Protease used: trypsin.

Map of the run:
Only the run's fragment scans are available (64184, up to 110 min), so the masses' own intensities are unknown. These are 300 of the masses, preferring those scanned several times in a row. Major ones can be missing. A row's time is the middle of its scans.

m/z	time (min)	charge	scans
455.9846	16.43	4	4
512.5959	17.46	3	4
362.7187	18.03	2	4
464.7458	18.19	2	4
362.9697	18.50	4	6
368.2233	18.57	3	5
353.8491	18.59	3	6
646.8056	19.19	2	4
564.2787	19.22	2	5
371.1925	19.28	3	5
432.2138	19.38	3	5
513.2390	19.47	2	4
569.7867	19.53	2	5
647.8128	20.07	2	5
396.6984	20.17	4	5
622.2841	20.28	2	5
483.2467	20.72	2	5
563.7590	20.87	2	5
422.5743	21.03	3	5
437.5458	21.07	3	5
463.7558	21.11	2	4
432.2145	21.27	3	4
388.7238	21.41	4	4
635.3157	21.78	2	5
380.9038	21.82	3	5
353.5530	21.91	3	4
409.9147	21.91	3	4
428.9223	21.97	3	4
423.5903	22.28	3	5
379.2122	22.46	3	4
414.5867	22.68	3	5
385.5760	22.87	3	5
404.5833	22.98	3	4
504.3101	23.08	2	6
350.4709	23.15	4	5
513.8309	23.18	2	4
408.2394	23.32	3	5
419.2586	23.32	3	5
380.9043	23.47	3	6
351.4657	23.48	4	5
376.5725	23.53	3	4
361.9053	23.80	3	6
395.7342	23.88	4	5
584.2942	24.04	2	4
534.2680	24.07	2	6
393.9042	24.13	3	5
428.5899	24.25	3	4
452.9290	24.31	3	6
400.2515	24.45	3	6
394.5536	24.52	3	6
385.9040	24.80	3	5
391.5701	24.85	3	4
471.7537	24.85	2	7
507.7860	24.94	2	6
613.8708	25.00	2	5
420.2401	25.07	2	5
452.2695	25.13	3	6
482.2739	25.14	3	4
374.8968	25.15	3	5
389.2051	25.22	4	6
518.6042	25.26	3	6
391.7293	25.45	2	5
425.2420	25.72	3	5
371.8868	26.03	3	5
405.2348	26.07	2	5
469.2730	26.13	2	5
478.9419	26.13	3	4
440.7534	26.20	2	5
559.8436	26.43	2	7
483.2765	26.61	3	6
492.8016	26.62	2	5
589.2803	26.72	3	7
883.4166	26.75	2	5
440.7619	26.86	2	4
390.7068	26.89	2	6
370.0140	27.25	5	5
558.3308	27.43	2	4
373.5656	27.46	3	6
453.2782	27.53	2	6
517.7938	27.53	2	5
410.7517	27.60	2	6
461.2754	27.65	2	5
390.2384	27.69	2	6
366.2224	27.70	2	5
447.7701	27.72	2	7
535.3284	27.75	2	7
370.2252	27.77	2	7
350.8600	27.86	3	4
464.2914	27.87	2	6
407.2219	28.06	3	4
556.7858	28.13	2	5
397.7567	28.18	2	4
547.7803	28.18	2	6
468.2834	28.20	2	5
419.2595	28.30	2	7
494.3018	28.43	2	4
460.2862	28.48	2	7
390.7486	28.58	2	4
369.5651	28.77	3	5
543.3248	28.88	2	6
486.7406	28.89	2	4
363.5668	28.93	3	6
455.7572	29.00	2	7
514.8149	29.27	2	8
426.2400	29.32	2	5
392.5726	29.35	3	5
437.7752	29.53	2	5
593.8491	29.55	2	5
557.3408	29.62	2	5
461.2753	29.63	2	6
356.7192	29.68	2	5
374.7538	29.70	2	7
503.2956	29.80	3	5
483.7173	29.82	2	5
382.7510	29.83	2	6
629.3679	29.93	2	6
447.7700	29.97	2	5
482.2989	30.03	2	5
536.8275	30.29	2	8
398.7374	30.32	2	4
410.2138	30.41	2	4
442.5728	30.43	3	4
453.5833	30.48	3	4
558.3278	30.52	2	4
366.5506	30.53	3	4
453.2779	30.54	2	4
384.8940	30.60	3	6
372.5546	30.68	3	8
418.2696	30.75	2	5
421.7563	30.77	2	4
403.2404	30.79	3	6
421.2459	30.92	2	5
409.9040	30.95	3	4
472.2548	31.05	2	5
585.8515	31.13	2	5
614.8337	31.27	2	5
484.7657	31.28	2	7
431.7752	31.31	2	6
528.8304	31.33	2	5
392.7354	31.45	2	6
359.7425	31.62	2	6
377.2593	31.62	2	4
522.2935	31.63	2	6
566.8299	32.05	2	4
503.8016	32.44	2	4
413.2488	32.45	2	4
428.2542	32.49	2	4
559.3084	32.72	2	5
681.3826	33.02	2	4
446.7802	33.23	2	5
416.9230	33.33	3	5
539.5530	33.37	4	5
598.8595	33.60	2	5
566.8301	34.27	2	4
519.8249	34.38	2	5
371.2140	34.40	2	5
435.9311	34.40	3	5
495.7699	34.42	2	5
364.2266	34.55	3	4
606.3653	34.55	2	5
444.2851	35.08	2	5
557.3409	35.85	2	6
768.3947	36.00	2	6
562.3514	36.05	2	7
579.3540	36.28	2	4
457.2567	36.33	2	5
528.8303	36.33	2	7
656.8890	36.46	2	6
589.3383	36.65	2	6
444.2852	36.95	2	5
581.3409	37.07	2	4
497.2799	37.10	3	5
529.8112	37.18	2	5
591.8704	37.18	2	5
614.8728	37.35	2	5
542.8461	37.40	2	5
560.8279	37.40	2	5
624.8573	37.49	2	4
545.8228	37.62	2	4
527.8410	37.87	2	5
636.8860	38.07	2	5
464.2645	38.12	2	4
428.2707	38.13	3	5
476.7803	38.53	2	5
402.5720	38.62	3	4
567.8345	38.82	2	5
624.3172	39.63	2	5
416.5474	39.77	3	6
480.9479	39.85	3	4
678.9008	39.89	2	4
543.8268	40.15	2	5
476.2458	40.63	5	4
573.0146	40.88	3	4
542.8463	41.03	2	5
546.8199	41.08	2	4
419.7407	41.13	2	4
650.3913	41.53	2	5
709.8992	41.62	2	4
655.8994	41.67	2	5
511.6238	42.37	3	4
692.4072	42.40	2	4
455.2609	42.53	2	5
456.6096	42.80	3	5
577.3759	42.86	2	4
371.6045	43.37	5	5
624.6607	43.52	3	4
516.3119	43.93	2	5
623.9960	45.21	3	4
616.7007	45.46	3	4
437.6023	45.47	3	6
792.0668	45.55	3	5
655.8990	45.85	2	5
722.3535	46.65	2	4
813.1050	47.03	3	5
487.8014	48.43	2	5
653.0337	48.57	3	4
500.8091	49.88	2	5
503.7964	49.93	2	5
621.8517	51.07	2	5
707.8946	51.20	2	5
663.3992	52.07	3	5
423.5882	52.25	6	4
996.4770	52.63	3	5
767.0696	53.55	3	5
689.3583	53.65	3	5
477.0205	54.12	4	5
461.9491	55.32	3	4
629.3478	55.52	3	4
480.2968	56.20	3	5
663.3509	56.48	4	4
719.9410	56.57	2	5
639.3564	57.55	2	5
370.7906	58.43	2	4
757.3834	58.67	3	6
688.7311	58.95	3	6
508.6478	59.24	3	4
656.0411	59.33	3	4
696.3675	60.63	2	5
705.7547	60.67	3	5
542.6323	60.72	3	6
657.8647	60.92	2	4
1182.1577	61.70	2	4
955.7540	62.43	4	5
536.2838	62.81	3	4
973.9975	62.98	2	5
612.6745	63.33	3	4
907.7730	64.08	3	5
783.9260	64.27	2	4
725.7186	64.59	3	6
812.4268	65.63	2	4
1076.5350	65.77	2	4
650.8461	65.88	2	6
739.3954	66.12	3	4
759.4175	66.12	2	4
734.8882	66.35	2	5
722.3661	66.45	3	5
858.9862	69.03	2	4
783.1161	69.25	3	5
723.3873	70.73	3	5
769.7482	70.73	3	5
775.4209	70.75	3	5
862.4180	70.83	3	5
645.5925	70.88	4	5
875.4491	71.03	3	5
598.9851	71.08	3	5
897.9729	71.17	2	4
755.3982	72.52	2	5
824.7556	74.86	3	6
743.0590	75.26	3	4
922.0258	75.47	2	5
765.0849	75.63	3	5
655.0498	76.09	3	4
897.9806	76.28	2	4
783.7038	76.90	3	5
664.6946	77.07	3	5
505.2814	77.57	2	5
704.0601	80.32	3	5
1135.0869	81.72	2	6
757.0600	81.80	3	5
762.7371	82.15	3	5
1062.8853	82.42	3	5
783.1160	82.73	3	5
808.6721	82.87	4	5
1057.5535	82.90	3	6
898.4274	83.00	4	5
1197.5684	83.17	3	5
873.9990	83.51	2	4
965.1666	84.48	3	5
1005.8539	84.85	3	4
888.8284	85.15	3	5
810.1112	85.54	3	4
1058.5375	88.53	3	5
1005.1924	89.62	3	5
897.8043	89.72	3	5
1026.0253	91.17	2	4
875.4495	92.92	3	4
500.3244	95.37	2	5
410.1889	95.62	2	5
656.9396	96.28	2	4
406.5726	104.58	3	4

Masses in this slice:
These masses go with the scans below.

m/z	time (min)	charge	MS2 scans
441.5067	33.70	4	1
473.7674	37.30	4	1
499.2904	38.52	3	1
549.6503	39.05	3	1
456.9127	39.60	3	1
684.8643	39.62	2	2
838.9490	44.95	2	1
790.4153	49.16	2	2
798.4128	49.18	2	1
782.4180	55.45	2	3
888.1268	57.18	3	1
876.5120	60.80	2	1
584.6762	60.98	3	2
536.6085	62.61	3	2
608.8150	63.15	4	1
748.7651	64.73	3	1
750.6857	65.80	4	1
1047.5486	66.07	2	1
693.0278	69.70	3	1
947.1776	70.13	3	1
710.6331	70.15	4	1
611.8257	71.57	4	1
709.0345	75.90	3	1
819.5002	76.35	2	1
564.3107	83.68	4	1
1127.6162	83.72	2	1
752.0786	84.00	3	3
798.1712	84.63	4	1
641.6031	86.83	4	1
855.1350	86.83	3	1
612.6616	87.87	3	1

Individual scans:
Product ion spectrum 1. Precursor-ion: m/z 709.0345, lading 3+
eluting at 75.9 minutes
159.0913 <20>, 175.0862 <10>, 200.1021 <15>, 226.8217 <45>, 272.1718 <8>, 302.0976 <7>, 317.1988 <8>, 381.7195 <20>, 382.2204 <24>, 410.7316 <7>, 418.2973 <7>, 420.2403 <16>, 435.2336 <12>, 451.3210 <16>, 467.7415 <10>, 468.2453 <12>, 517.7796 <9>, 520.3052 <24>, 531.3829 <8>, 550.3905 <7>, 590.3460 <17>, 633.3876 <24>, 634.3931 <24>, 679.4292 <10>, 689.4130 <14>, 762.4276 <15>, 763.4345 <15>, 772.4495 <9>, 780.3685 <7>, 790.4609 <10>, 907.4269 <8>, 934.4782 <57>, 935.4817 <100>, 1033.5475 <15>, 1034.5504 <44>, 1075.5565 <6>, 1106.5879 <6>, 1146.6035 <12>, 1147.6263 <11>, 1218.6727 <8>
Assignments:
272.1718 y2+ +PR
435.2336 y3+ +Y
907.4269 y7+
420.2403 b1+ +[+304.2071]-N[+0.9840]
590.3460 b3+ +GL
689.4130 b4+ +V
790.4609 b5+ +T
1218.6727 b8+ +WEI
772.4495 b5-H2O+
159.0913 immonium W
Match: [+304.2071]-N[+0.9840]GLVTWEIQQTDYPR
Confidence in the match: 99%

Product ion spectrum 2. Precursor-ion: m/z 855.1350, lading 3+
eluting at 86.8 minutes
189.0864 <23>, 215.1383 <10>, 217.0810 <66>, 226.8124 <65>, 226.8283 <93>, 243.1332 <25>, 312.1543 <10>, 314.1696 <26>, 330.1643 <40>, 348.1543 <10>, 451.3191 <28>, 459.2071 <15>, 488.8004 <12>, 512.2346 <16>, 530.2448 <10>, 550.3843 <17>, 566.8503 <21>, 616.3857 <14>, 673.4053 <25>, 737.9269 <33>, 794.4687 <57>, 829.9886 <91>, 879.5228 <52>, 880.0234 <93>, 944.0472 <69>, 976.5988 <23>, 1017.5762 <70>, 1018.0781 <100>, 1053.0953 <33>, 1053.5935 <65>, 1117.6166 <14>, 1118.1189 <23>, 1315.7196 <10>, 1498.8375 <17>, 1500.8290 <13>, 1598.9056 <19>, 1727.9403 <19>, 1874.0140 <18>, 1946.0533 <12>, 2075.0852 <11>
Assignments:
451.3191 y1+ +K[+304.2071]
550.3843 y2+ +V
976.5988 y6+
488.8004 y6++
566.8503 y7++ +R
616.3857 y8++ +V
673.4053 y9++ +N
737.9269 y10++ +E
794.4687 y11++ +L
829.9886 y12++ +A
879.5228 y13++ +V
944.0472 y14++ +E
1017.5762 y15++ +F
1053.0953 y16++ +A
1117.6166 y17++ +E
217.0810 b2+ +SE
330.1643 b3+ +L
459.2071 b4+ +E
530.2448 b5+ +A
312.1543 b3-H2O+
512.2346 b5-H2O+
189.0864 a2+
215.1383 EL-CO internal
243.1332 EL internal
314.1696 LEA internal
348.1543 EAF internal
880.0234 y13++ isotope
1018.0781 y15++ isotope
1053.5935 y16++ isotope
1118.1189 y17++ isotope
Match: SELEAFEVALENVRPTVEVK[+304.2071]
Confidence in the match: 99%

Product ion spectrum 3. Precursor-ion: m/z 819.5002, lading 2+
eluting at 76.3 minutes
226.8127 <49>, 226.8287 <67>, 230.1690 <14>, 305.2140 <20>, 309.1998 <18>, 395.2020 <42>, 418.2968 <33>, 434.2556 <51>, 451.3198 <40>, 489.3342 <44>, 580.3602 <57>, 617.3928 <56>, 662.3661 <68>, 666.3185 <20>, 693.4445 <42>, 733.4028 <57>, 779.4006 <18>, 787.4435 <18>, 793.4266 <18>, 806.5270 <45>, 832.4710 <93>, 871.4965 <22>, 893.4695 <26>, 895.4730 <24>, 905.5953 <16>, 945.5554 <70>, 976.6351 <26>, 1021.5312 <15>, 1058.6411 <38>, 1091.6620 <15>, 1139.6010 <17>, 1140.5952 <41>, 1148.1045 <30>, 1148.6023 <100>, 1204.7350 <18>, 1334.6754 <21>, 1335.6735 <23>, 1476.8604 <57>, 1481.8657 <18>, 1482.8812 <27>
Assignments:
451.3198 y1+ +K[+304.2071]
580.3602 y2+ +E
693.4445 y3+ +I
806.5270 y4+ +L
905.5953 y5+ +V
976.6351 y6+ +A
1091.6620 y7+ +D
1204.7350 y8+ +I
434.2556 b1+ +[+304.2071]-E
662.3661 b3+ +ID
733.4028 b4+ +A
832.4710 b5+ +V
945.5554 b6+ +L
1058.6411 b7+ +I
305.2140 tag ion
Match: [+304.2071]-EIDAVLIEK[+304.2071]
Confidence in the match: 99%
Likely interfering peptide: [+304.2071]-LAQM[+15.9949]EINPGGTLELGVDYGR, charge 3, m/z 818.43; its peaks: y3+ 395.2020, b2+ 489.3342, b3+ 617.3928, y6+ 666.3185, y7+ 779.4006, b5+ 893.4695, y9+ 1021.5312

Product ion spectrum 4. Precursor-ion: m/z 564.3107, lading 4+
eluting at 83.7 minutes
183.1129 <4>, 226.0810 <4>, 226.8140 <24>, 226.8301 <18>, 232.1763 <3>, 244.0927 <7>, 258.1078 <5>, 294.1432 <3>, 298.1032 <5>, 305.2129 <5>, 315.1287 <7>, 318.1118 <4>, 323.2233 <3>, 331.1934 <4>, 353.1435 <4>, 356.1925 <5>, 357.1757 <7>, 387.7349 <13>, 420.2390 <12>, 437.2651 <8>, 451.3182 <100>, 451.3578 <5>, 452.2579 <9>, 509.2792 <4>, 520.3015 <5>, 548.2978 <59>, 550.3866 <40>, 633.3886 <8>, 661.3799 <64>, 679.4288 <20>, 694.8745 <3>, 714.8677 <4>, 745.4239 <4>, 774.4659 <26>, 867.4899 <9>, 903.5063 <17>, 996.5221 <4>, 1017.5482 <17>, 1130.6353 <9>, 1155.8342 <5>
Assignments:
451.3182 y1+ +K[+304.2071]
550.3866 y2+ +V
679.4288 y3+ +E
867.4899 y5+ +GM
420.2390 b1+ +[+304.2071]-D
548.2978 b2+ +Q
661.3799 b3+ +L
774.4659 b4+ +L
903.5063 b5+ +E
1017.5482 b6+ +N
1130.6353 b7+ +L
520.3015 a2+
633.3886 a3+
226.0810 EN-H2O internal
244.0927 EN internal
258.1078 QE internal
315.1287 QEG internal
318.1118 EGM internal
356.1925 NLQ internal
357.1757 LEN internal
305.2129 tag ion
Match: [+304.2071]-DQLLENLQEGMEVK[+304.2071]
Confidence in the match: 99%

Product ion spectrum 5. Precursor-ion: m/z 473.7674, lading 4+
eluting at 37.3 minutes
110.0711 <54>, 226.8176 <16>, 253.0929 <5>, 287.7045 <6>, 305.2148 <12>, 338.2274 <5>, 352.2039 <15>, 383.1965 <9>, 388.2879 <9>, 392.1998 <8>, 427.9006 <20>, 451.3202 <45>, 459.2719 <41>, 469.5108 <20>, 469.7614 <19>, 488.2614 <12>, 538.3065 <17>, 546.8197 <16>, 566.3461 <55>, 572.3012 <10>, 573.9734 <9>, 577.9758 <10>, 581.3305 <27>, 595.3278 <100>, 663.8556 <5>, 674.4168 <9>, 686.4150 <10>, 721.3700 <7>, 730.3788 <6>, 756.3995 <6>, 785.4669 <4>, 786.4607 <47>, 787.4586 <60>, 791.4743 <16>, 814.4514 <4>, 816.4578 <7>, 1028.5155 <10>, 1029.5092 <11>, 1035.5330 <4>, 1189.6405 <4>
Assignments:
451.3202 y1+ +K[+304.2071]
566.3461 y2+ +D
352.2039 y3++ +H
488.2614 y6++ +TGN
287.7045 b2++ +[+304.2071]-IR
459.2719 b5++ +EVD
538.3065 b7++ +TG
1189.6405 b8+ +N
595.3278 b8++
663.8556 b9++ +H
721.3700 b10++ +D
686.4150 b3-NH3+
469.5108 prec-NH3++++
253.0929 HD internal
110.0711 immonium H
305.2148 tag ion
469.7614 prec-NH3++++ isotope
Match: [+304.2071]-IREVDTGNHDK[+304.2071]
Confidence in the match: 99%

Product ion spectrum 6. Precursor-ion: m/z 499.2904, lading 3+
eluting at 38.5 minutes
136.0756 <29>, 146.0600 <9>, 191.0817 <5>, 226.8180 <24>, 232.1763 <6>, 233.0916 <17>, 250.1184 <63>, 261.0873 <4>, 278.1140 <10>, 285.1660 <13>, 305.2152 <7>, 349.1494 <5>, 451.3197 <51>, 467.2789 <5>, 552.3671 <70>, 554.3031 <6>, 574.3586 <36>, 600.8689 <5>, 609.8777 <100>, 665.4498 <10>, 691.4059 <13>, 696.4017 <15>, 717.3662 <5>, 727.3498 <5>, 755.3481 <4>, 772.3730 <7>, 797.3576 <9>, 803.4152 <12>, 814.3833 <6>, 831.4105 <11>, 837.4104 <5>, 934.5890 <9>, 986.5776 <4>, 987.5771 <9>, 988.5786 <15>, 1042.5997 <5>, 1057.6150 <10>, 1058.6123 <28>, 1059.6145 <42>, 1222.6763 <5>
Assignments:
451.3197 y1+ +K[+304.2071]
552.3671 y2+ +T
665.4498 y3+ +L
934.5890 y6+ +PTA
574.3586 y8++ +GR
609.8777 y9++ +A
691.4059 y10++ +Y
278.1140 b2+ +NY
349.1494 b3+ +A
831.4105 b8+
600.8689 y9-H2O++
261.0873 b2-NH3+
814.3833 b8-NH3+
250.1184 a2+
803.4152 a8+
285.1660 AGR internal
136.0756 immonium Y
305.2152 tag ion
Match: NYAGRPTALTK[+304.2071]
Confidence in the match: 99%

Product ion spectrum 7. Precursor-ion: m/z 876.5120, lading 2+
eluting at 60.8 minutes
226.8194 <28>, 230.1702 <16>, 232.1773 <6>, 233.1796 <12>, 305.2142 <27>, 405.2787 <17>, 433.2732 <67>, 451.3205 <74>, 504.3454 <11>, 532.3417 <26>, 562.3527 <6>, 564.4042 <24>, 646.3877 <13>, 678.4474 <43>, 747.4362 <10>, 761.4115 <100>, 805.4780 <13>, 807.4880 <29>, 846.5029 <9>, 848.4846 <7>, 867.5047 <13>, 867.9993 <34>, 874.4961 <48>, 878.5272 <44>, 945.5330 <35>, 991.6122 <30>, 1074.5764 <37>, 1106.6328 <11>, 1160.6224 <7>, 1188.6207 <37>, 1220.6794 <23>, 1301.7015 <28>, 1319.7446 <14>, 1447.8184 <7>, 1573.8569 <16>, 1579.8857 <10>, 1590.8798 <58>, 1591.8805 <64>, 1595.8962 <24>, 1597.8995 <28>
Assignments:
451.3205 y1+ +K[+304.2071]
564.4042 y2+ +I
678.4474 y3+ +N
807.4880 y4+ +E
878.5272 y5+ +A
991.6122 y6+ +I
1106.6328 y7+ +D
1220.6794 y8+ +N
1319.7446 y9+ +V
433.2732 b1+ +[+304.2071]-Q
532.3417 b2+ +V
646.3877 b3+ +N
761.4115 b4+ +D
874.4961 b5+ +I
945.5330 b6+ +A
1074.5764 b7+ +E
1188.6207 b8+ +N
1301.7015 b9+ +I
405.2787 a1+
504.3454 a2+
846.5029 a5+
1160.6224 a8+
867.5047 prec-H2O++
867.9993 prec-NH3++
305.2142 tag ion
Match: [+304.2071]-QVNDIAENIK[+304.2071]
Confidence in the match: 99%

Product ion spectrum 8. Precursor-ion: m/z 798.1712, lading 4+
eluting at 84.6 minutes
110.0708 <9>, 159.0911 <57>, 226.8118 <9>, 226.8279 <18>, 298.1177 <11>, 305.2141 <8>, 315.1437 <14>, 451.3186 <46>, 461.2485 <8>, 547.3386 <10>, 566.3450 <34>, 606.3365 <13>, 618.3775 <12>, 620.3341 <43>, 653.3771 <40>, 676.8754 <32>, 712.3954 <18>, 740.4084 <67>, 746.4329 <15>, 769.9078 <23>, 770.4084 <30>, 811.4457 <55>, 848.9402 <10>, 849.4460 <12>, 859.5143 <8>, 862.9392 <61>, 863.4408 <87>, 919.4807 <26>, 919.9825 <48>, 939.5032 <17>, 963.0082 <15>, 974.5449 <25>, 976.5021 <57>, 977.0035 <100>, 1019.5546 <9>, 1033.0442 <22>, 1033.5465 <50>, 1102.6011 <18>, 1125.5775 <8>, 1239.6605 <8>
Assignments:
451.3186 y1+ +K[+304.2071]
566.3450 y2+ +D
653.3771 y3+ +S
740.4084 y4+ +S
811.4457 y5+ +A
939.5032 y6+ +Q
1125.5775 y7+ +W
547.3386 b2+ +[+304.2071]-EL
618.3775 b3+ +A
746.4329 b4+ +Q
859.5143 b5+ +I
974.5449 b6+ +D
1102.6011 b7+ +Q
1239.6605 b8+ +H
620.3341 b8++
676.8754 b9++ +I
712.3954 b10++ +A
769.9078 b11++ +D
862.9392 b13++ +GE
919.4807 b14++ +L
976.5021 b15++ +N
1033.0442 b16++ +L
461.2485 y6-H2O++
315.1437 WQ internal
110.0708 immonium H
159.0911 immonium W
305.2141 tag ion
770.4084 b11++ isotope
863.4408 b13++ isotope
919.9825 b14++ isotope
977.0035 b15++ isotope
1033.5465 b16++ isotope
Match: [+304.2071]-ELAQIDQHIADGELNLWQASSDK[+304.2071]
Confidence in the match: 99%

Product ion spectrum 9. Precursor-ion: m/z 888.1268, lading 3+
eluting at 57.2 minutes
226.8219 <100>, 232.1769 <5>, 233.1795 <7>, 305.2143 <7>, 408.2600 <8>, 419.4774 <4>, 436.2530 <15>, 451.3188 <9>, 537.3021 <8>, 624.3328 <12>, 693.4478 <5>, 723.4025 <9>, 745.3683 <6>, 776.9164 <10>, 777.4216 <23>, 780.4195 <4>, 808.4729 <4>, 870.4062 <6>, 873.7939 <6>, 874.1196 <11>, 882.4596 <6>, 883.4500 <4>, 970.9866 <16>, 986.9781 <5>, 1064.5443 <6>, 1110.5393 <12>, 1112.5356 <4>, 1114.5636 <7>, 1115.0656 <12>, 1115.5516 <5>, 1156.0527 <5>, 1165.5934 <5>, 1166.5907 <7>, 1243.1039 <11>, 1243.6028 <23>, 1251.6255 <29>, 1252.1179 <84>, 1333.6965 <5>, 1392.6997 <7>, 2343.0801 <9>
Assignments:
451.3188 y1+ +K[+304.2071]
693.4478 y3+ +EL
808.4729 y4+ +D
776.9164 y11++
436.2530 b1+ +[+304.2071]-M
537.3021 b2+ +T
624.3328 b3+ +S
723.4025 b4+ +V
780.4195 b5+ +G
1110.5393 b8+ +SQD
1333.6965 y9-NH3+
408.2600 a1+
882.4596 prec-NH3+++
305.2143 tag ion
Match: [+304.2071]-MTSVGSQDTTGPMTRDELK[+304.2071]
Confidence in the match: 99%

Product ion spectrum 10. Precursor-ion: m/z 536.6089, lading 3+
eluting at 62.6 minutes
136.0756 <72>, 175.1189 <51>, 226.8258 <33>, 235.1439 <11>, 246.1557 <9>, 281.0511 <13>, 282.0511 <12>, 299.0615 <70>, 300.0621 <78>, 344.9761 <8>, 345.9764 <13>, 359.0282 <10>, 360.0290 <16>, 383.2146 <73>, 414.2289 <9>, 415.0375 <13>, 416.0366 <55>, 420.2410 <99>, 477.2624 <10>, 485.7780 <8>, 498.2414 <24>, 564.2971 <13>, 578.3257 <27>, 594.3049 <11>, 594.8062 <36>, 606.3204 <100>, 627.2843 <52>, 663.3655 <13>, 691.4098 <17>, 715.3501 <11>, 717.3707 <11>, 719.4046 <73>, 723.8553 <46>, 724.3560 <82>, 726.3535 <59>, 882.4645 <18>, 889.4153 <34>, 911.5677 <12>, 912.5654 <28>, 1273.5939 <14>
Assignments:
175.1189 y1+ +R
246.1557 y2+ +A
383.2146 y3+ +H
498.2414 y4+ +D
627.2843 y5+ +E
726.3535 y6+ +V
889.4153 y7+ +Y
420.2410 b1+ +[+304.2071]-D
606.3204 b2+ +W
719.4046 b3+ +L
882.4645 b4+ +Y
578.3257 a2+
691.4098 a3+
136.0756 immonium Y
Match: [+304.2071]-DWLYVEDHAR
Confidence in the match: 99%

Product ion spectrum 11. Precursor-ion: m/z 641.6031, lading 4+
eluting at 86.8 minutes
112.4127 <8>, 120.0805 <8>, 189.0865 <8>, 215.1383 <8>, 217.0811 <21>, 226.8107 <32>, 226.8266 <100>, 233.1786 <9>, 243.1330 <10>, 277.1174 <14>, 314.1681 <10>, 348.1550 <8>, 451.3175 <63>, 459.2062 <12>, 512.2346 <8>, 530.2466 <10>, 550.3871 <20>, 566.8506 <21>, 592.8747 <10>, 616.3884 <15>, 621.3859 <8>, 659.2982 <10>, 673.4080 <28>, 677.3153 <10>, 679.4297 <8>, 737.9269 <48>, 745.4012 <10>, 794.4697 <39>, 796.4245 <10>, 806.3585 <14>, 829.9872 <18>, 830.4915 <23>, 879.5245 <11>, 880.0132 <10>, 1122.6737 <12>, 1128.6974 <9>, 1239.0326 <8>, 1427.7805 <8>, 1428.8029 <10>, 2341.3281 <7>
The same neutral mass as scan 2, at another charge and at about the same time. Recurring here: scan 2's y2+, y7++, y8++, y9++, y10++, y11++, y12++ and y13++.
Assignments:
451.3175 y1+ +K[+304.2071]
550.3871 y2+ +V
679.4297 y3+ +E
566.8506 y7++
616.3884 y8++ +V
673.4080 y9++ +N
737.9269 y10++ +E
794.4697 y11++ +L
829.9872 y12++ +A
879.5245 y13++ +V
217.0811 b2+ +SE
459.2062 b4+ +LE
530.2466 b5+ +A
677.3153 b6+ +F
806.3585 b7+ +E
512.2346 b5-H2O+
659.2982 b6-H2O+
189.0865 a2+
215.1383 EL-CO internal
243.1330 EL internal
277.1174 FE internal
314.1681 LEA internal
348.1550 EAF internal
120.0805 immonium F
830.4915 y12++ isotope
Match: SELEAFEVALENVRPTVEVK[+304.2071]
Confidence in the match: 99%

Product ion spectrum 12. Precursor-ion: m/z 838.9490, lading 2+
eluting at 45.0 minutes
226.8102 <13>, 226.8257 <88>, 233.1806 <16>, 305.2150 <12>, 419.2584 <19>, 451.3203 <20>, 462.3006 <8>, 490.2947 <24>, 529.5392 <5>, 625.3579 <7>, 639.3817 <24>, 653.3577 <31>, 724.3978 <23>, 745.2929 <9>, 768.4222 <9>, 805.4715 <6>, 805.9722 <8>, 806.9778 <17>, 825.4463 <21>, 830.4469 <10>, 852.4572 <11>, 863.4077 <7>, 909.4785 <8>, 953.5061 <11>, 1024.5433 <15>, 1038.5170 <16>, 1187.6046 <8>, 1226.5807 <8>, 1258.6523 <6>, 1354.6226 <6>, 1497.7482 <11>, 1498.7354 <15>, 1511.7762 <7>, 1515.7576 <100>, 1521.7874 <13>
Assignments:
451.3203 y1+ +K[+304.2071]
639.3817 y3+ +GM
768.4222 y4+ +E
825.4463 y5+ +G
953.5061 y6+ +Q
1024.5433 y7+ +A
1187.6046 y8+ +Y
1258.6523 y9+ +A
419.2584 b1+ +[+304.2071]-N
490.2947 b2+ +A
653.3577 b3+ +Y
724.3978 b4+ +A
852.4572 b5+ +Q
909.4785 b6+ +G
1038.5170 b7+ +E
1226.5807 b9+ +GM
462.3006 a2+
625.3579 a3+
305.2150 tag ion
Match: [+304.2071]-NAYAQGEGMK[+304.2071]
Confidence in the match: 99%

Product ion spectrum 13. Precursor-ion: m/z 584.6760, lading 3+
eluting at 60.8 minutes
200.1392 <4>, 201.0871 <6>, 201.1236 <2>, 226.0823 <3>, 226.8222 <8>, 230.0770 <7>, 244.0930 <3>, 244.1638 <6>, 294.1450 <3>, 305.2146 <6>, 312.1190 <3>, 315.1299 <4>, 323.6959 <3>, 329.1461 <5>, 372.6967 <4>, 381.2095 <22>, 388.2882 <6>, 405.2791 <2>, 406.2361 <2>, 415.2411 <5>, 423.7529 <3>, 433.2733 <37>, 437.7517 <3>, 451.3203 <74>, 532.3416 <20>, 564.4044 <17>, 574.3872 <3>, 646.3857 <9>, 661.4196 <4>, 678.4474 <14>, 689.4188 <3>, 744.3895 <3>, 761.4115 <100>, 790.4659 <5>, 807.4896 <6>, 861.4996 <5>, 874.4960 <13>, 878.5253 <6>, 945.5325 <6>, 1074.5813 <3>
The same neutral mass as scan 7, at another charge and at about the same time. Recurring here: scan 7's b5+, b6+, b7+, y1+, y2+, y3+, y4+ and y5+.
Assignments:
451.3203 y1+ +K[+304.2071]
564.4044 y2+ +I
678.4474 y3+ +N
807.4896 y4+ +E
878.5253 y5+ +A
433.2733 b1+ +[+304.2071]-Q
532.3416 b2+ +V
646.3857 b3+ +N
761.4115 b4+ +D
874.4960 b5+ +I
945.5325 b6+ +A
1074.5813 b7+ +E
661.4196 y3-NH3+
790.4659 y4-NH3+
861.4996 y5-NH3+
744.3895 b4-NH3+
405.2791 a1+
201.0871 AE internal
226.0823 EN-H2O internal
230.0770 ND internal
244.0930 EN internal
315.1299 AEN internal
329.1461 VND internal
305.2146 tag ion
Match: [+304.2071]-QVNDIAENIK[+304.2071]
Confidence in the match: 99%

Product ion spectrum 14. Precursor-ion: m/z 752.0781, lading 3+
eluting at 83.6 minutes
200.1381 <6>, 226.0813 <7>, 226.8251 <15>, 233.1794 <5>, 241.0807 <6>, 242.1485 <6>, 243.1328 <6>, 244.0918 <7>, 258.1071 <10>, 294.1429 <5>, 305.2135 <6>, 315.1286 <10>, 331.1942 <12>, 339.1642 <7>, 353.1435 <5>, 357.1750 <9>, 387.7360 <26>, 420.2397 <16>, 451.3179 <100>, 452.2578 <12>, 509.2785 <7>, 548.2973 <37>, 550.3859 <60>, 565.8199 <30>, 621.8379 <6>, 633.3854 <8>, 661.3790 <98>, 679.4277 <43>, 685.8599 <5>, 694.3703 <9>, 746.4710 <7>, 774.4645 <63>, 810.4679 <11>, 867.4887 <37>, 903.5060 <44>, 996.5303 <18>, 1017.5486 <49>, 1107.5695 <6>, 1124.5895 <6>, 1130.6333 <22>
The same neutral mass as scan 4, at another charge and at about the same time. Recurring here: scan 4's b4+, b5+, b6+, b7+, y1+, y2+, y3+ and y5+.
Assignments:
451.3179 y1+ +K[+304.2071]
550.3859 y2+ +V
679.4277 y3+ +E
810.4679 y4+ +M
867.4887 y5+ +G
996.5303 y6+ +E
1124.5895 y7+ +Q
420.2397 b1+ +[+304.2071]-D
548.2973 b2+ +Q
661.3790 b3+ +L
774.4645 b4+ +L
903.5060 b5+ +E
1017.5486 b6+ +N
1130.6333 b7+ +L
1107.5695 y7-NH3+
633.3854 a3+
746.4710 a4+
226.0813 EN-H2O internal
242.1485 QL internal
243.1328 LE internal
244.0918 EN internal
258.1071 QE internal
315.1286 QEG internal
339.1642 LEN-H2O internal
357.1750 LEN internal
305.2135 tag ion
Match: [+304.2071]-DQLLENLQEGMEVK[+304.2071]
Confidence in the match: 99%

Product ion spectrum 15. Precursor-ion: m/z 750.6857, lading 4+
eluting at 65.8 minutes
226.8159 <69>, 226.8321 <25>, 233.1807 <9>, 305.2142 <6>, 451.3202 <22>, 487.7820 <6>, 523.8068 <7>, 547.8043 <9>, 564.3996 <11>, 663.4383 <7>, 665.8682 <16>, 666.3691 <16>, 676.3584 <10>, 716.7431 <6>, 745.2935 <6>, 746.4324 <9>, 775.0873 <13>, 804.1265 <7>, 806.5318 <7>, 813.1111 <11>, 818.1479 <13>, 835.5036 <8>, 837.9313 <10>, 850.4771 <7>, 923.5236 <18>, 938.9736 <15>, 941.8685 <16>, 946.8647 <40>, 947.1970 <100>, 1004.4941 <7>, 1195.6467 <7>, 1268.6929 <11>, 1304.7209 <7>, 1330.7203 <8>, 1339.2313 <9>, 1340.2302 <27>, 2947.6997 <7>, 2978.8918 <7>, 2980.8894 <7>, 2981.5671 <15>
Assignments:
451.3202 y1+ +K[+304.2071]
564.3996 y2+ +L
806.5318 y4+ +EL
663.4383 y6++ +SK[+304.2071]
835.5036 y9++ +TNE
818.1479 y16+++
1330.7203 b10+
665.8682 b10++
837.9313 b13++ +TNE
775.0873 b16+++ +SK[+304.2071]E
850.4771 b18+++ +LL
746.4324 prec-NH3++++
305.2142 tag ion
666.3691 b10++ isotope
Match: [+304.2071]-GGELRVEVADTNESK[+304.2071]ELLK[+304.2071]
Confidence in the match: 90%

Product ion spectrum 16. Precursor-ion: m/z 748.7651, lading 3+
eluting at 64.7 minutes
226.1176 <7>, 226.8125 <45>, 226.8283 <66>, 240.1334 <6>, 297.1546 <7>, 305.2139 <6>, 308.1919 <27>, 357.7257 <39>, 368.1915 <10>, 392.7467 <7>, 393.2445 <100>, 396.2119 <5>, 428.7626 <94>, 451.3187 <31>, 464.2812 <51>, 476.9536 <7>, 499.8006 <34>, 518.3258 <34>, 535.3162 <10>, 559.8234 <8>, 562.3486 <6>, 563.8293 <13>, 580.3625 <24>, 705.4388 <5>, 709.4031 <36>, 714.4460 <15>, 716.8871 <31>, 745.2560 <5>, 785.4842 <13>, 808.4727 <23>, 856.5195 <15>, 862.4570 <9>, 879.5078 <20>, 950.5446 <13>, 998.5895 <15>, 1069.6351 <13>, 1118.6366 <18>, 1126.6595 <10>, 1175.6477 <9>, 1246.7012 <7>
Assignments:
451.3187 y1+ +K[+304.2071]
580.3625 y2+ +E
709.4031 y3+ +E
808.4727 y4+ +V
879.5078 y5+ +A
950.5446 y6+ +A
1118.6366 y8+ +PA
559.8234 y8++
1175.6477 y9+ +G
1246.7012 y10+ +A
518.3258 b3+ +[+304.2071]-AAA
714.4460 b5+ +PV
785.4842 b6+ +A
856.5195 b7+ +A
998.5895 b9+ +AA
1069.6351 b10+ +A
1126.6595 b11+ +G
562.3486 y2-H2O+
226.1176 AGP internal
240.1334 AAP internal
297.1546 AAGP internal
305.2139 tag ion
Match: [+304.2071]-AAAPVAAAAAGPAAAVEEK[+304.2071]
Confidence in the match: 99%

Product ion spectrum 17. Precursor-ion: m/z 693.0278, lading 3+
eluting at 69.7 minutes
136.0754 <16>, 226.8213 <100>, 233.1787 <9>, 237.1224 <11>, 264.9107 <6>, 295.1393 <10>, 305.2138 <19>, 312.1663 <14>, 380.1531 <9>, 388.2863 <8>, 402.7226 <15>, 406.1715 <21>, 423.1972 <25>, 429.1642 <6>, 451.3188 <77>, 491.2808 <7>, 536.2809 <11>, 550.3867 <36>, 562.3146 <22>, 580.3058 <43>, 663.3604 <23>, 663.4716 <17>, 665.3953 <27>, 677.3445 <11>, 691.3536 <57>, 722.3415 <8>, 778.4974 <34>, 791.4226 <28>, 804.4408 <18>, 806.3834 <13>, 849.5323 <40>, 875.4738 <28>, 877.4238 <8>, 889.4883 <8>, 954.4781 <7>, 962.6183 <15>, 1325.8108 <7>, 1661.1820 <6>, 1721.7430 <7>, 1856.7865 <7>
Assignments:
451.3188 y1+ +K[+304.2071]
663.3604 y3+ +N[-17.0265]D
791.4226 y4+ +Q
954.4781 y5+ +Y
491.2808 b2+ +[+304.2071]-EG
562.3146 b3+ +A
691.3536 b4+ +E
804.4408 b5+ +L
875.4738 b6+ +A
136.0754 immonium Y
305.2138 tag ion
Match: [+304.2071]-EGAELAFTYQN[-17.0265]DK[+304.2071]
Confidence in the match: 65%
Not ruled out: [+304.2071]-EGAELAFTYQ[-17.0265]NDK[+304.2071], 5%
These differ only in where the modification sits.

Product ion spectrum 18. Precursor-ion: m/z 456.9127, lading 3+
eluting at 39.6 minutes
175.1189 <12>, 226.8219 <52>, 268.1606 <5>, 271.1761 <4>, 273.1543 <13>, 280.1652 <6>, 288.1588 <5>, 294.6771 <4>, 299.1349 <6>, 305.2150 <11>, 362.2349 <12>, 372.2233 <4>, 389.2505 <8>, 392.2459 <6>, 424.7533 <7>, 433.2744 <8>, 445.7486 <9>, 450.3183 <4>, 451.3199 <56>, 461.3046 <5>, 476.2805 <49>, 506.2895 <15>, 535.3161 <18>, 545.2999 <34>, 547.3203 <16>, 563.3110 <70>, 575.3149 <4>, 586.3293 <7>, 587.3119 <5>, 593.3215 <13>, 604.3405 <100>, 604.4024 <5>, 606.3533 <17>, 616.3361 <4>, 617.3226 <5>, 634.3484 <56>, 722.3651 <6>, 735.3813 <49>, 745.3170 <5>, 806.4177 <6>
Assignments:
175.1189 y1+ +R
389.2505 y3+ +TL
547.3203 y5+ +AS
604.3405 y6+ +G
735.3813 y7+ +M
806.4177 y8+ +A
362.2349 b1+ +[+304.2071]-G
476.2805 b2+ +N
563.3110 b3+ +S
634.3484 b4+ +A
271.1761 y2-NH3+
372.2233 y3-NH3+
586.3293 y6-H2O+
587.3119 y6-NH3+
545.2999 b3-H2O+
616.3361 b4-H2O+
617.3226 b4-NH3+
535.3161 a3+
606.3533 a4+
305.2150 tag ion
Match: [+304.2071]-GNSAMGASTLR
Confidence in the match: 99%

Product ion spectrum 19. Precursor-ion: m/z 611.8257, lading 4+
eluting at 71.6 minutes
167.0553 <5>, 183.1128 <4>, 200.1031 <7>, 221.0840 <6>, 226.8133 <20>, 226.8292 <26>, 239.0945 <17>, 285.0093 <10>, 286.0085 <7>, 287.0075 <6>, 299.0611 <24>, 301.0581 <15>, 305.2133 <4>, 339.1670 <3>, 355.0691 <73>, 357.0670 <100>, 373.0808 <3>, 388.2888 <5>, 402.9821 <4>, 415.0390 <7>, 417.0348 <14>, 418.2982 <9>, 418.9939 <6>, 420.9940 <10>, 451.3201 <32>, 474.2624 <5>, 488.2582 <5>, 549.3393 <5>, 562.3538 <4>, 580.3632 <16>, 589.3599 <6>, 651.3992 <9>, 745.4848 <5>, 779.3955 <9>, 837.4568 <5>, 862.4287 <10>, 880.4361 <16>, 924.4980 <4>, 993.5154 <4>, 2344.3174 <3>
Assignments:
451.3201 y1+ +K[+304.2071]
580.3632 y2+ +E
651.3992 y3+ +A
837.4568 y5+ +GE
924.4980 y6+ +S
418.2982 b1+ +[+304.2071]-L
549.3393 b2+ +M
779.3955 b4+ +DD
880.4361 b5+ +T
993.5154 b6+ +I
562.3538 y2-H2O+
862.4287 b5-H2O+
305.2133 tag ion
Match: [+304.2071]-LMDDTIAQVQTSGEAEK[+304.2071]
Confidence in the match: 99%

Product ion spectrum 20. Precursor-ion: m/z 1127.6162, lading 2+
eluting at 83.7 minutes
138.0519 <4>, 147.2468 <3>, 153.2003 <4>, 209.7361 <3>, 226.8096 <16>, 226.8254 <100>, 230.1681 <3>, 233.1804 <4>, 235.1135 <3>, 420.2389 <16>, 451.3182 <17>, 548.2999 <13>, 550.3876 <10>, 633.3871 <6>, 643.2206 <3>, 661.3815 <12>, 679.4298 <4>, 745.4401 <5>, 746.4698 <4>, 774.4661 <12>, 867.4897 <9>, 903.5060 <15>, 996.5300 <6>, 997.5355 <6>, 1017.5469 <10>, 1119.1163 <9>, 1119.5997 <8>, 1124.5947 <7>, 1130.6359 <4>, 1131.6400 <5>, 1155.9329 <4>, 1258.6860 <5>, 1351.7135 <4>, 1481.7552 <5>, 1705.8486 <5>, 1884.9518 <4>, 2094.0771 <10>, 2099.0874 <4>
Same neutral mass as scan 4, at another charge and at about the same time. Recurring here: that scan's b4+, b5+, b6+, b7+, y1+, y2+, y3+ and y5+.
Assignments:
451.3182 y1+ +K[+304.2071]
550.3876 y2+ +V
679.4298 y3+ +E
867.4897 y5+ +GM
996.5300 y6+ +E
1124.5947 y7+ +Q
1351.7135 y9+ +NL
420.2389 b1+ +[+304.2071]-D
548.2999 b2+ +Q
661.3815 b3+ +L
774.4661 b4+ +L
903.5060 b5+ +E
1017.5469 b6+ +N
1130.6359 b7+ +L
1258.6860 b8+ +Q
633.3871 a3+
746.4698 a4+
997.5355 y6+ isotope
1131.6400 b7+ isotope
Match: [+304.2071]-DQLLENLQEGMEVK[+304.2071]
Confidence in the match: 99%

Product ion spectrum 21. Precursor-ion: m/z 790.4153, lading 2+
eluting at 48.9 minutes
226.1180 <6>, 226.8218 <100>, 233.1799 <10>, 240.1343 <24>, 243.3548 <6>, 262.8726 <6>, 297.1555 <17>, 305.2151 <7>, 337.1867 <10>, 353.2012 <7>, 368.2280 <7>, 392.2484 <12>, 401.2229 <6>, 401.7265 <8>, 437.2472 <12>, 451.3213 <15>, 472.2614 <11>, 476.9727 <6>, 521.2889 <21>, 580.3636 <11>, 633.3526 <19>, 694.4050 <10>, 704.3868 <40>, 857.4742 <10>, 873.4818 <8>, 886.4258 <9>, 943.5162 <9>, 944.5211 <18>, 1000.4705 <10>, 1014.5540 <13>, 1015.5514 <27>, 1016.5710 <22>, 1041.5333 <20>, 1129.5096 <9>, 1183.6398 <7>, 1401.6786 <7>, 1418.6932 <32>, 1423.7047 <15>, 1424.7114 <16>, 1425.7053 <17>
Assignments:
451.3213 y1+ +K[+304.2071]
580.3636 y2+ +E
694.4050 y3+ +N
857.4742 y4+ +Y
392.2484 b1+ +[+304.2071]-S
521.2889 b2+ +E
886.4258 b4+ +W[+15.9949]Y
1000.4705 b5+ +N
1129.5096 b6+ +E
1041.5333 y5-H2O+
305.2151 tag ion
Match: [+304.2071]-SEW[+15.9949]YNEK[+304.2071]
Confidence in the match: 90%

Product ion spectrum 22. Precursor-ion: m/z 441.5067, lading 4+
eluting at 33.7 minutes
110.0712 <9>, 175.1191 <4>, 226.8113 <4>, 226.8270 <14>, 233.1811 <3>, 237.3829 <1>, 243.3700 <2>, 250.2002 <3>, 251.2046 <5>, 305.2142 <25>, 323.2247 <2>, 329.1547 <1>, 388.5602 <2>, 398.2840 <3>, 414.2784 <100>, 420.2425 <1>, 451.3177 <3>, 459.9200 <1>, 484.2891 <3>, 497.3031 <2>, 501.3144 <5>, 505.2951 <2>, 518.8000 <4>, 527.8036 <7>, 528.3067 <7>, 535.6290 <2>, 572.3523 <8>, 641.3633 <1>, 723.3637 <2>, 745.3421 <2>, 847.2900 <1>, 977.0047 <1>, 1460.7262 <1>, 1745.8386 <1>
Assignments:
175.1191 y1+ +R
501.3144 y4+ +NIV
572.3523 y5+ +A
420.2425 b1+ +[+304.2071]-D
484.2891 b3++ +DK[+304.2071]
527.8036 b4++ +S
518.8000 b4-H2O++
110.0712 immonium H
305.2142 tag ion
528.3067 b4++ isotope
Match: [+304.2071]-DDK[+304.2071]SHANIVR
Confidence in the match: 99%

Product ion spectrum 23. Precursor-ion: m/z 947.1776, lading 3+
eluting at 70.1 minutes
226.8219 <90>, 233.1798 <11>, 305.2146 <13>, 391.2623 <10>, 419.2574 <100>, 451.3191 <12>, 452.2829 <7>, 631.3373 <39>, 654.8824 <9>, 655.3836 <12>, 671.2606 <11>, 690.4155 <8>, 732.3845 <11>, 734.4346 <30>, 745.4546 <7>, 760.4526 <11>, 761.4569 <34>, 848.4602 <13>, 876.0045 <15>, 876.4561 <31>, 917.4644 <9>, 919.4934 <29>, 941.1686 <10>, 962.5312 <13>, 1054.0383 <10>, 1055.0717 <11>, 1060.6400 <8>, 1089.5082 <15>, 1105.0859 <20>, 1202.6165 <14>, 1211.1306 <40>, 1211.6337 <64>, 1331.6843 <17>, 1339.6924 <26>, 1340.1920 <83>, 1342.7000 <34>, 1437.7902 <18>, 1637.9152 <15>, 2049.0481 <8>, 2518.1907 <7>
Assignments:
451.3191 y1+ +K[+304.2071]
734.4346 y4+ +PGE
1060.6400 y7+ +GLR
654.8824 y9++ +FT
1437.7902 y10+ +E
1637.9152 y12+ +SI
876.0045 y13++ +I
1105.0859 y18++
1211.1306 y20++ +PD
419.2574 b1+ +[+304.2071]-N
631.3373 b3+ +PD
732.3845 b4+ +T
917.4644 b6+ +GQ
1089.5082 b8+ +GD
391.2623 a1+
941.1686 prec-H2O+++
305.2146 tag ion
655.3836 y9++ isotope
1211.6337 y20++ isotope
Match: [+304.2071]-NPDTGQGDISIEFTGLRPGEK[+304.2071]
Confidence in the match: 99%

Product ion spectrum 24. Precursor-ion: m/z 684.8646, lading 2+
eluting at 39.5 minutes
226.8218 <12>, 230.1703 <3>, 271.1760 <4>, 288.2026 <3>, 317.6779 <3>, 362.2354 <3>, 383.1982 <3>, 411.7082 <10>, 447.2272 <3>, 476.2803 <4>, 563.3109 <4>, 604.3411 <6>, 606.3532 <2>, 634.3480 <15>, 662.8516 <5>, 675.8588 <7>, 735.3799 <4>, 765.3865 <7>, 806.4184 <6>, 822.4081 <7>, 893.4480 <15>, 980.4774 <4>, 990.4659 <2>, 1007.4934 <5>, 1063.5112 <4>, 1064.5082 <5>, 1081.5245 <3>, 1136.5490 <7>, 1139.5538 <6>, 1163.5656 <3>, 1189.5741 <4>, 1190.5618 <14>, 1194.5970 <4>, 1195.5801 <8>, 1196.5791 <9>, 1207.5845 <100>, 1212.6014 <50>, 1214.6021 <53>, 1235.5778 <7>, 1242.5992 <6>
The same neutral mass as scan 18, at another charge and at about the same time. Shared peaks include scan 18's b1+, b2+, b3+, b4+, y6+, y7+ and y8+.
Assignments:
288.2026 y2+ +LR
604.3411 y6+
735.3799 y7+ +M
806.4184 y8+ +A
447.2272 y9++ +S
1007.4934 y10+ +N
362.2354 b1+ +[+304.2071]-G
476.2803 b2+ +N
563.3109 b3+ +S
634.3480 b4+ +A
765.3865 b5+ +M
822.4081 b6+ +G
893.4480 b7+ +A
980.4774 b8+ +S
1081.5245 b9+ +T
271.1760 y2-NH3+
990.4659 y10-NH3+
1063.5112 b9-H2O+
1064.5082 b9-NH3+
606.3532 a4+
675.8588 prec-H2O++
Match: [+304.2071]-GNSAMGASTLR
Confidence in the match: 99%

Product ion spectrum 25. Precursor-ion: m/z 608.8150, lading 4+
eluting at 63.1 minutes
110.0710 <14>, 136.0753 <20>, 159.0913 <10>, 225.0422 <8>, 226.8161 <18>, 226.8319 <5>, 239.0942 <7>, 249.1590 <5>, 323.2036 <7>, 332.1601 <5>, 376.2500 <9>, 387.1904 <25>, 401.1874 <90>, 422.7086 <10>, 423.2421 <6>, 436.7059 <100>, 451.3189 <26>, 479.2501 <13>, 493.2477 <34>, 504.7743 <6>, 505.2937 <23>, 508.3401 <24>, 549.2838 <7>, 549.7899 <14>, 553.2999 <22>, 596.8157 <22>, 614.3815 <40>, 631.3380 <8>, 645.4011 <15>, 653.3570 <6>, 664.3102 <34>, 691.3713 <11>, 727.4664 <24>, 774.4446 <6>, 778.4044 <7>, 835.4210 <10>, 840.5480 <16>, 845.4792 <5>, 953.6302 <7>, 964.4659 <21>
Assignments:
451.3189 y1+ +K[+304.2071]
508.3401 y2+ +G
645.4011 y3+ +H
323.2036 y3++
774.4446 y4+ +E
845.4792 y5+ +A
423.2421 y5++
504.7743 y6++ +Y
553.2999 y7++ +P
596.8157 y8++ +S
653.3570 y9++ +I
376.2500 b1+ +[+304.2071]-A
505.2937 b2+ +E
691.3713 b3+ +W
778.4044 b4+ +S
835.4210 b5+ +G
964.4659 b6+ +E
332.1601 PYA internal
110.0710 immonium H
136.0753 immonium Y
159.0913 immonium W
Match: [+304.2071]-AEWSGEYISPYAEHGK[+304.2071]
Confidence in the match: 99%
Likely interfering peptide: [+304.2071]-EDDHAILIYK[+304.2071], charge 3, m/z 609.01; its peaks: b2+ 549.2838, y2+ 614.3815, b3+ 664.3102, y3+ 727.4664, y4+ 840.5480, y5+ 953.6302

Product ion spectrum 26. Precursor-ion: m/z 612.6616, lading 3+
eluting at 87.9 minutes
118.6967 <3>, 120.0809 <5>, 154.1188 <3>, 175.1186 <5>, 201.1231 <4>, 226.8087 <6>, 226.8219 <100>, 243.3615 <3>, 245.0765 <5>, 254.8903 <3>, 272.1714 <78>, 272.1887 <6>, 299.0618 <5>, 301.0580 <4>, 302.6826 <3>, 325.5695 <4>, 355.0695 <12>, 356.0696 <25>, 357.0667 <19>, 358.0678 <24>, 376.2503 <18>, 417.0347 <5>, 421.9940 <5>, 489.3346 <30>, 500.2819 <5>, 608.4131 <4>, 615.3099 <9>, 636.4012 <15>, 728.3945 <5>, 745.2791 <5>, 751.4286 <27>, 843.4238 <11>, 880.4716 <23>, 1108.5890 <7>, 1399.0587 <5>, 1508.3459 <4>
Assignments:
175.1186 y1+ +R
272.1714 y2+ +P
500.2819 y4+ +ID
615.3099 y5+ +D
728.3945 y6+ +I
843.4238 y7+ +D
376.2503 b1+ +[+304.2071]-A
489.3346 b2+ +I
636.4012 b3+ +F
751.4286 b4+ +D
880.4716 b5+ +E
1108.5890 b7+ +LD
608.4131 a3+
245.0765 DE internal
120.0809 immonium F
Match: [+304.2071]-AIFDELDIDIDPR
Confidence in the match: 99%

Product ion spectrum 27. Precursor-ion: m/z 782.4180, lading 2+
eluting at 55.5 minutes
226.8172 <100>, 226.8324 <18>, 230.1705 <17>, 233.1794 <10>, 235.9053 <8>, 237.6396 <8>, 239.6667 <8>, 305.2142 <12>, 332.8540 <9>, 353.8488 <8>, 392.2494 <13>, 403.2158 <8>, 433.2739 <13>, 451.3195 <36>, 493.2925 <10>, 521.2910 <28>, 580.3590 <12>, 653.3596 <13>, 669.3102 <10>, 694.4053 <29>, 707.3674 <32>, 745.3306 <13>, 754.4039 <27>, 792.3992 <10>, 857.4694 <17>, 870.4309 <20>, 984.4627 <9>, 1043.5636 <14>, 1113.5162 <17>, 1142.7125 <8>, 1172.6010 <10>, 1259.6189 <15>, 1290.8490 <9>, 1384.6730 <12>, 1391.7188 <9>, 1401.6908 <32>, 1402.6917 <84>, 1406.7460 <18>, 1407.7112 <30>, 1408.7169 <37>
Compared with scan 21, the neutral mass is about 15.99 Da lighter. Shared peaks include that scan's b1+, b2+, y1+, y2+, y3+ and y4+. Moved by the same mass: scan 21's b4+ to 870.4309, b5+ to 984.4627, b6+ to 1113.5162.
Assignments:
451.3195 y1+ +K[+304.2071]
580.3590 y2+ +E
694.4053 y3+ +N
857.4694 y4+ +Y
1043.5636 y5+ +W
1172.6010 y6+ +E
392.2494 b1+ +[+304.2071]-S
521.2910 b2+ +E
707.3674 b3+ +W
870.4309 b4+ +Y
984.4627 b5+ +N
1113.5162 b6+ +E
493.2925 a2+
305.2142 tag ion
Match: [+304.2071]-SEWYNEK[+304.2071]
Confidence in the match: 99%

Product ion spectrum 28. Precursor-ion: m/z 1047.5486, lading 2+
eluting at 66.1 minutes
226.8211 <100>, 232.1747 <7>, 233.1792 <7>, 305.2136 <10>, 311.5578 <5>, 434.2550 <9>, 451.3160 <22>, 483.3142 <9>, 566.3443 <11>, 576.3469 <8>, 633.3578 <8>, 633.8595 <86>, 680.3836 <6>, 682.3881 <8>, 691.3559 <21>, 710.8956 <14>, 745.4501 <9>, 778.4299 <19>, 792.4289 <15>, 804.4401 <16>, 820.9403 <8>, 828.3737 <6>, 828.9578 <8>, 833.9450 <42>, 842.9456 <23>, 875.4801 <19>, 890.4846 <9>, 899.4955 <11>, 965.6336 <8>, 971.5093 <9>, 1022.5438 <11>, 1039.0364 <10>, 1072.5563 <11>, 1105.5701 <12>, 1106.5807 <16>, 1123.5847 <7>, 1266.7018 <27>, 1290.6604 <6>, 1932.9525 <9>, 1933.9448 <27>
Assignments:
451.3160 y1+ +K[+304.2071]
566.3443 y2+ +D
680.3836 y3+ +N
971.5093 y5+ +YQ
1072.5563 y6+ +T
1290.6604 y8+ +AF
434.2550 b1+ +[+304.2071]-E
691.3559 b4+ +GAE
804.4401 b5+ +L
875.4801 b6+ +A
1022.5438 b7+ +F
1123.5847 b8+ +T
1039.0364 prec-NH3++
305.2136 tag ion
Match: [+304.2071]-EGAELAFTYQNDK[+304.2071]
Confidence in the match: 99%

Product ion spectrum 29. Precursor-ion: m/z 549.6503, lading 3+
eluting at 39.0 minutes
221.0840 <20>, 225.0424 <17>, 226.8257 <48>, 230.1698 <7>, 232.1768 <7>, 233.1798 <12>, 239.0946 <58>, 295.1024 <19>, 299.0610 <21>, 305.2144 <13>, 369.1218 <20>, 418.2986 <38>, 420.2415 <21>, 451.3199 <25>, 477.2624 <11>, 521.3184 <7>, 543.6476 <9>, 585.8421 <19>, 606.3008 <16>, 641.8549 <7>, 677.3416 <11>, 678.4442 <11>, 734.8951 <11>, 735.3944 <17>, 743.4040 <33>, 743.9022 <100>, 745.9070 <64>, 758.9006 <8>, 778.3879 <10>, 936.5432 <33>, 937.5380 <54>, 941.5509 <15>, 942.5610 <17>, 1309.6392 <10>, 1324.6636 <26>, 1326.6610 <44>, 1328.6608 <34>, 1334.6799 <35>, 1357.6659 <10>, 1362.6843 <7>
Assignments:
521.3184 y6++
585.8421 y7++ +E
477.2624 b2+ +[+304.2071]-GD
606.3008 b3+ +E
677.3416 b4+ +A
778.3879 b5+ +T
543.6476 prec-H2O+++
305.2144 tag ion
Match: [+304.2071]-GDEATVYK[+304.2071]R
Confidence in the match: 90%

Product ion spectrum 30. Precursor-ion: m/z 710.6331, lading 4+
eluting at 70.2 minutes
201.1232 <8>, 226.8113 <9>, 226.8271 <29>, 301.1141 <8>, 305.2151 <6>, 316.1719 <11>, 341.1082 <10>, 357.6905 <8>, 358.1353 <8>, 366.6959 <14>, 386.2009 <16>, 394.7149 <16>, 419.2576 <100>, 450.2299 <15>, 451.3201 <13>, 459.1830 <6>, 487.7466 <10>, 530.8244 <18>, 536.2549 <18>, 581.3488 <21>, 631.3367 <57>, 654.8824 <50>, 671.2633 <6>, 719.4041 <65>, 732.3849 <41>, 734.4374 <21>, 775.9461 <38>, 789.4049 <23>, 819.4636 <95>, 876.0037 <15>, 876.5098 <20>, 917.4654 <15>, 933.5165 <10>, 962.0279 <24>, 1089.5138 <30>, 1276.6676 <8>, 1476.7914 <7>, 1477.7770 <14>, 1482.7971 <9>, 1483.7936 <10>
The same neutral mass as scan 23, at another charge and at about the same time. Recurring here: scan 23's b3+, b4+, b6+, b8+, y1+, y4+, y9++ and y13++.
Assignments:
451.3201 y1+ +K[+304.2071]
734.4374 y4+ +PGE
530.8244 y7++ +GLR
581.3488 y8++ +T
654.8824 y9++ +F
719.4041 y10++ +E
775.9461 y11++ +I
819.4636 y12++ +S
876.0037 y13++ +I
933.5165 y14++ +D
962.0279 y15++ +G
419.2576 b1+ +[+304.2071]-N
631.3367 b3+ +PD
732.3849 b4+ +T
789.4049 b5+ +G
917.4654 b6+ +Q
1089.5138 b8+ +GD
201.1232 IS internal
301.1141 QGD internal
358.1353 GQGD internal
305.2151 tag ion
876.5098 y13++ isotope
Match: [+304.2071]-NPDTGQGDISIEFTGLRPGEK[+304.2071]
Confidence in the match: 99%

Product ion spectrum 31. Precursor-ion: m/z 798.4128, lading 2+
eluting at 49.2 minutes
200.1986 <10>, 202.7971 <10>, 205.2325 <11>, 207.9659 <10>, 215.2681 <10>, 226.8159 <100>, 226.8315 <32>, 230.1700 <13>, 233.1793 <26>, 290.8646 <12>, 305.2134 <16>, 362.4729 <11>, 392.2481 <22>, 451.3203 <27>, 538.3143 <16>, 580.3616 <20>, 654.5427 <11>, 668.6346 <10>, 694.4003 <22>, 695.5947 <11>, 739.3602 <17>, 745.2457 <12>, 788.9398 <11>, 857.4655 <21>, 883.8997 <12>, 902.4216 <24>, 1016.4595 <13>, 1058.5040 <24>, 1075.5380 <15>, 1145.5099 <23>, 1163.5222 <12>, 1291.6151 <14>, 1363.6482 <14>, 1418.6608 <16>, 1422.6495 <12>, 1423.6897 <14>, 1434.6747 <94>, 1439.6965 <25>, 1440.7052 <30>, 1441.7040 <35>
Against scan 27, this peptide measures about 31.99 Da heavier. Recurring here: scan 27's b1+, y1+, y2+, y3+ and y4+. Moved by the same mass: scan 27's b3+ to 739.3602, b4+ to 902.4216, b5+ to 1016.4595, b6+ to 1145.5099, y5+ to 1075.5380.
Assignments:
451.3203 y1+ +K[+304.2071]
580.3616 y2+ +E
694.4003 y3+ +N
857.4655 y4+ +Y
1075.5380 y5+ +W[+31.9898]
392.2481 b1+ +[+304.2071]-S
739.3602 b3+ +EW[+31.9898]
902.4216 b4+ +Y
1016.4595 b5+ +N
1145.5099 b6+ +E
1058.5040 y5-NH3+
305.2134 tag ion
Match: [+304.2071]-SEW[+31.9898]YNEK[+304.2071]
Confidence in the match: 90%

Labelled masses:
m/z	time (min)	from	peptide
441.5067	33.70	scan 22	[+304.2071]-DDK[+304.2071]SHANIVR
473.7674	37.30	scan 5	[+304.2071]-IREVDTGNHDK[+304.2071]
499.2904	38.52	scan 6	NYAGRPTALTK[+304.2071]
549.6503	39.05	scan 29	[+304.2071]-GDEATVYK[+304.2071]R
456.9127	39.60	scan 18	[+304.2071]-GNSAMGASTLR
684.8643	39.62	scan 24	[+304.2071]-GNSAMGASTLR
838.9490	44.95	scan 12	[+304.2071]-NAYAQGEGMK[+304.2071]
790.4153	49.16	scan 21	[+304.2071]-SEW[+15.9949]YNEK[+304.2071]
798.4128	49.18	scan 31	[+304.2071]-SEW[+31.9898]YNEK[+304.2071]
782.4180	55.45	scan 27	[+304.2071]-SEWYNEK[+304.2071]
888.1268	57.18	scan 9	[+304.2071]-MTSVGSQDTTGPMTRDELK[+304.2071]
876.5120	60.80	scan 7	[+304.2071]-QVNDIAENIK[+304.2071]
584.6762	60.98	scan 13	[+304.2071]-QVNDIAENIK[+304.2071]
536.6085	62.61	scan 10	[+304.2071]-DWLYVEDHAR
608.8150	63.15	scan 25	[+304.2071]-AEWSGEYISPYAEHGK[+304.2071]
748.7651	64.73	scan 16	[+304.2071]-AAAPVAAAAAGPAAAVEEK[+304.2071]
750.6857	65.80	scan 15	[+304.2071]-GGELRVEVADTNESK[+304.2071]ELLK[+304.2071]
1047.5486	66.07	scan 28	[+304.2071]-EGAELAFTYQNDK[+304.2071]
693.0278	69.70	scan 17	[+304.2071]-EGAELAFTYQN[-17.0265]DK[+304.2071] (uncertain)
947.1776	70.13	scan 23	[+304.2071]-NPDTGQGDISIEFTGLRPGEK[+304.2071]
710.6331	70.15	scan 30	[+304.2071]-NPDTGQGDISIEFTGLRPGEK[+304.2071]
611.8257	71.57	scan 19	[+304.2071]-LMDDTIAQVQTSGEAEK[+304.2071]
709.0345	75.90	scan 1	[+304.2071]-N[+0.9840]GLVTWEIQQTDYPR
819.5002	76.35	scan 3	[+304.2071]-EIDAVLIEK[+304.2071]
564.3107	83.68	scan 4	[+304.2071]-DQLLENLQEGMEVK[+304.2071]
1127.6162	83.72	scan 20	[+304.2071]-DQLLENLQEGMEVK[+304.2071]
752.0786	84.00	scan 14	[+304.2071]-DQLLENLQEGMEVK[+304.2071]
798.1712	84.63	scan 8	[+304.2071]-ELAQIDQHIADGELNLWQASSDK[+304.2071]
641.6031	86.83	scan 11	SELEAFEVALENVRPTVEVK[+304.2071]
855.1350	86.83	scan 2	SELEAFEVALENVRPTVEVK[+304.2071]
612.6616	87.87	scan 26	[+304.2071]-AIFDELDIDIDPR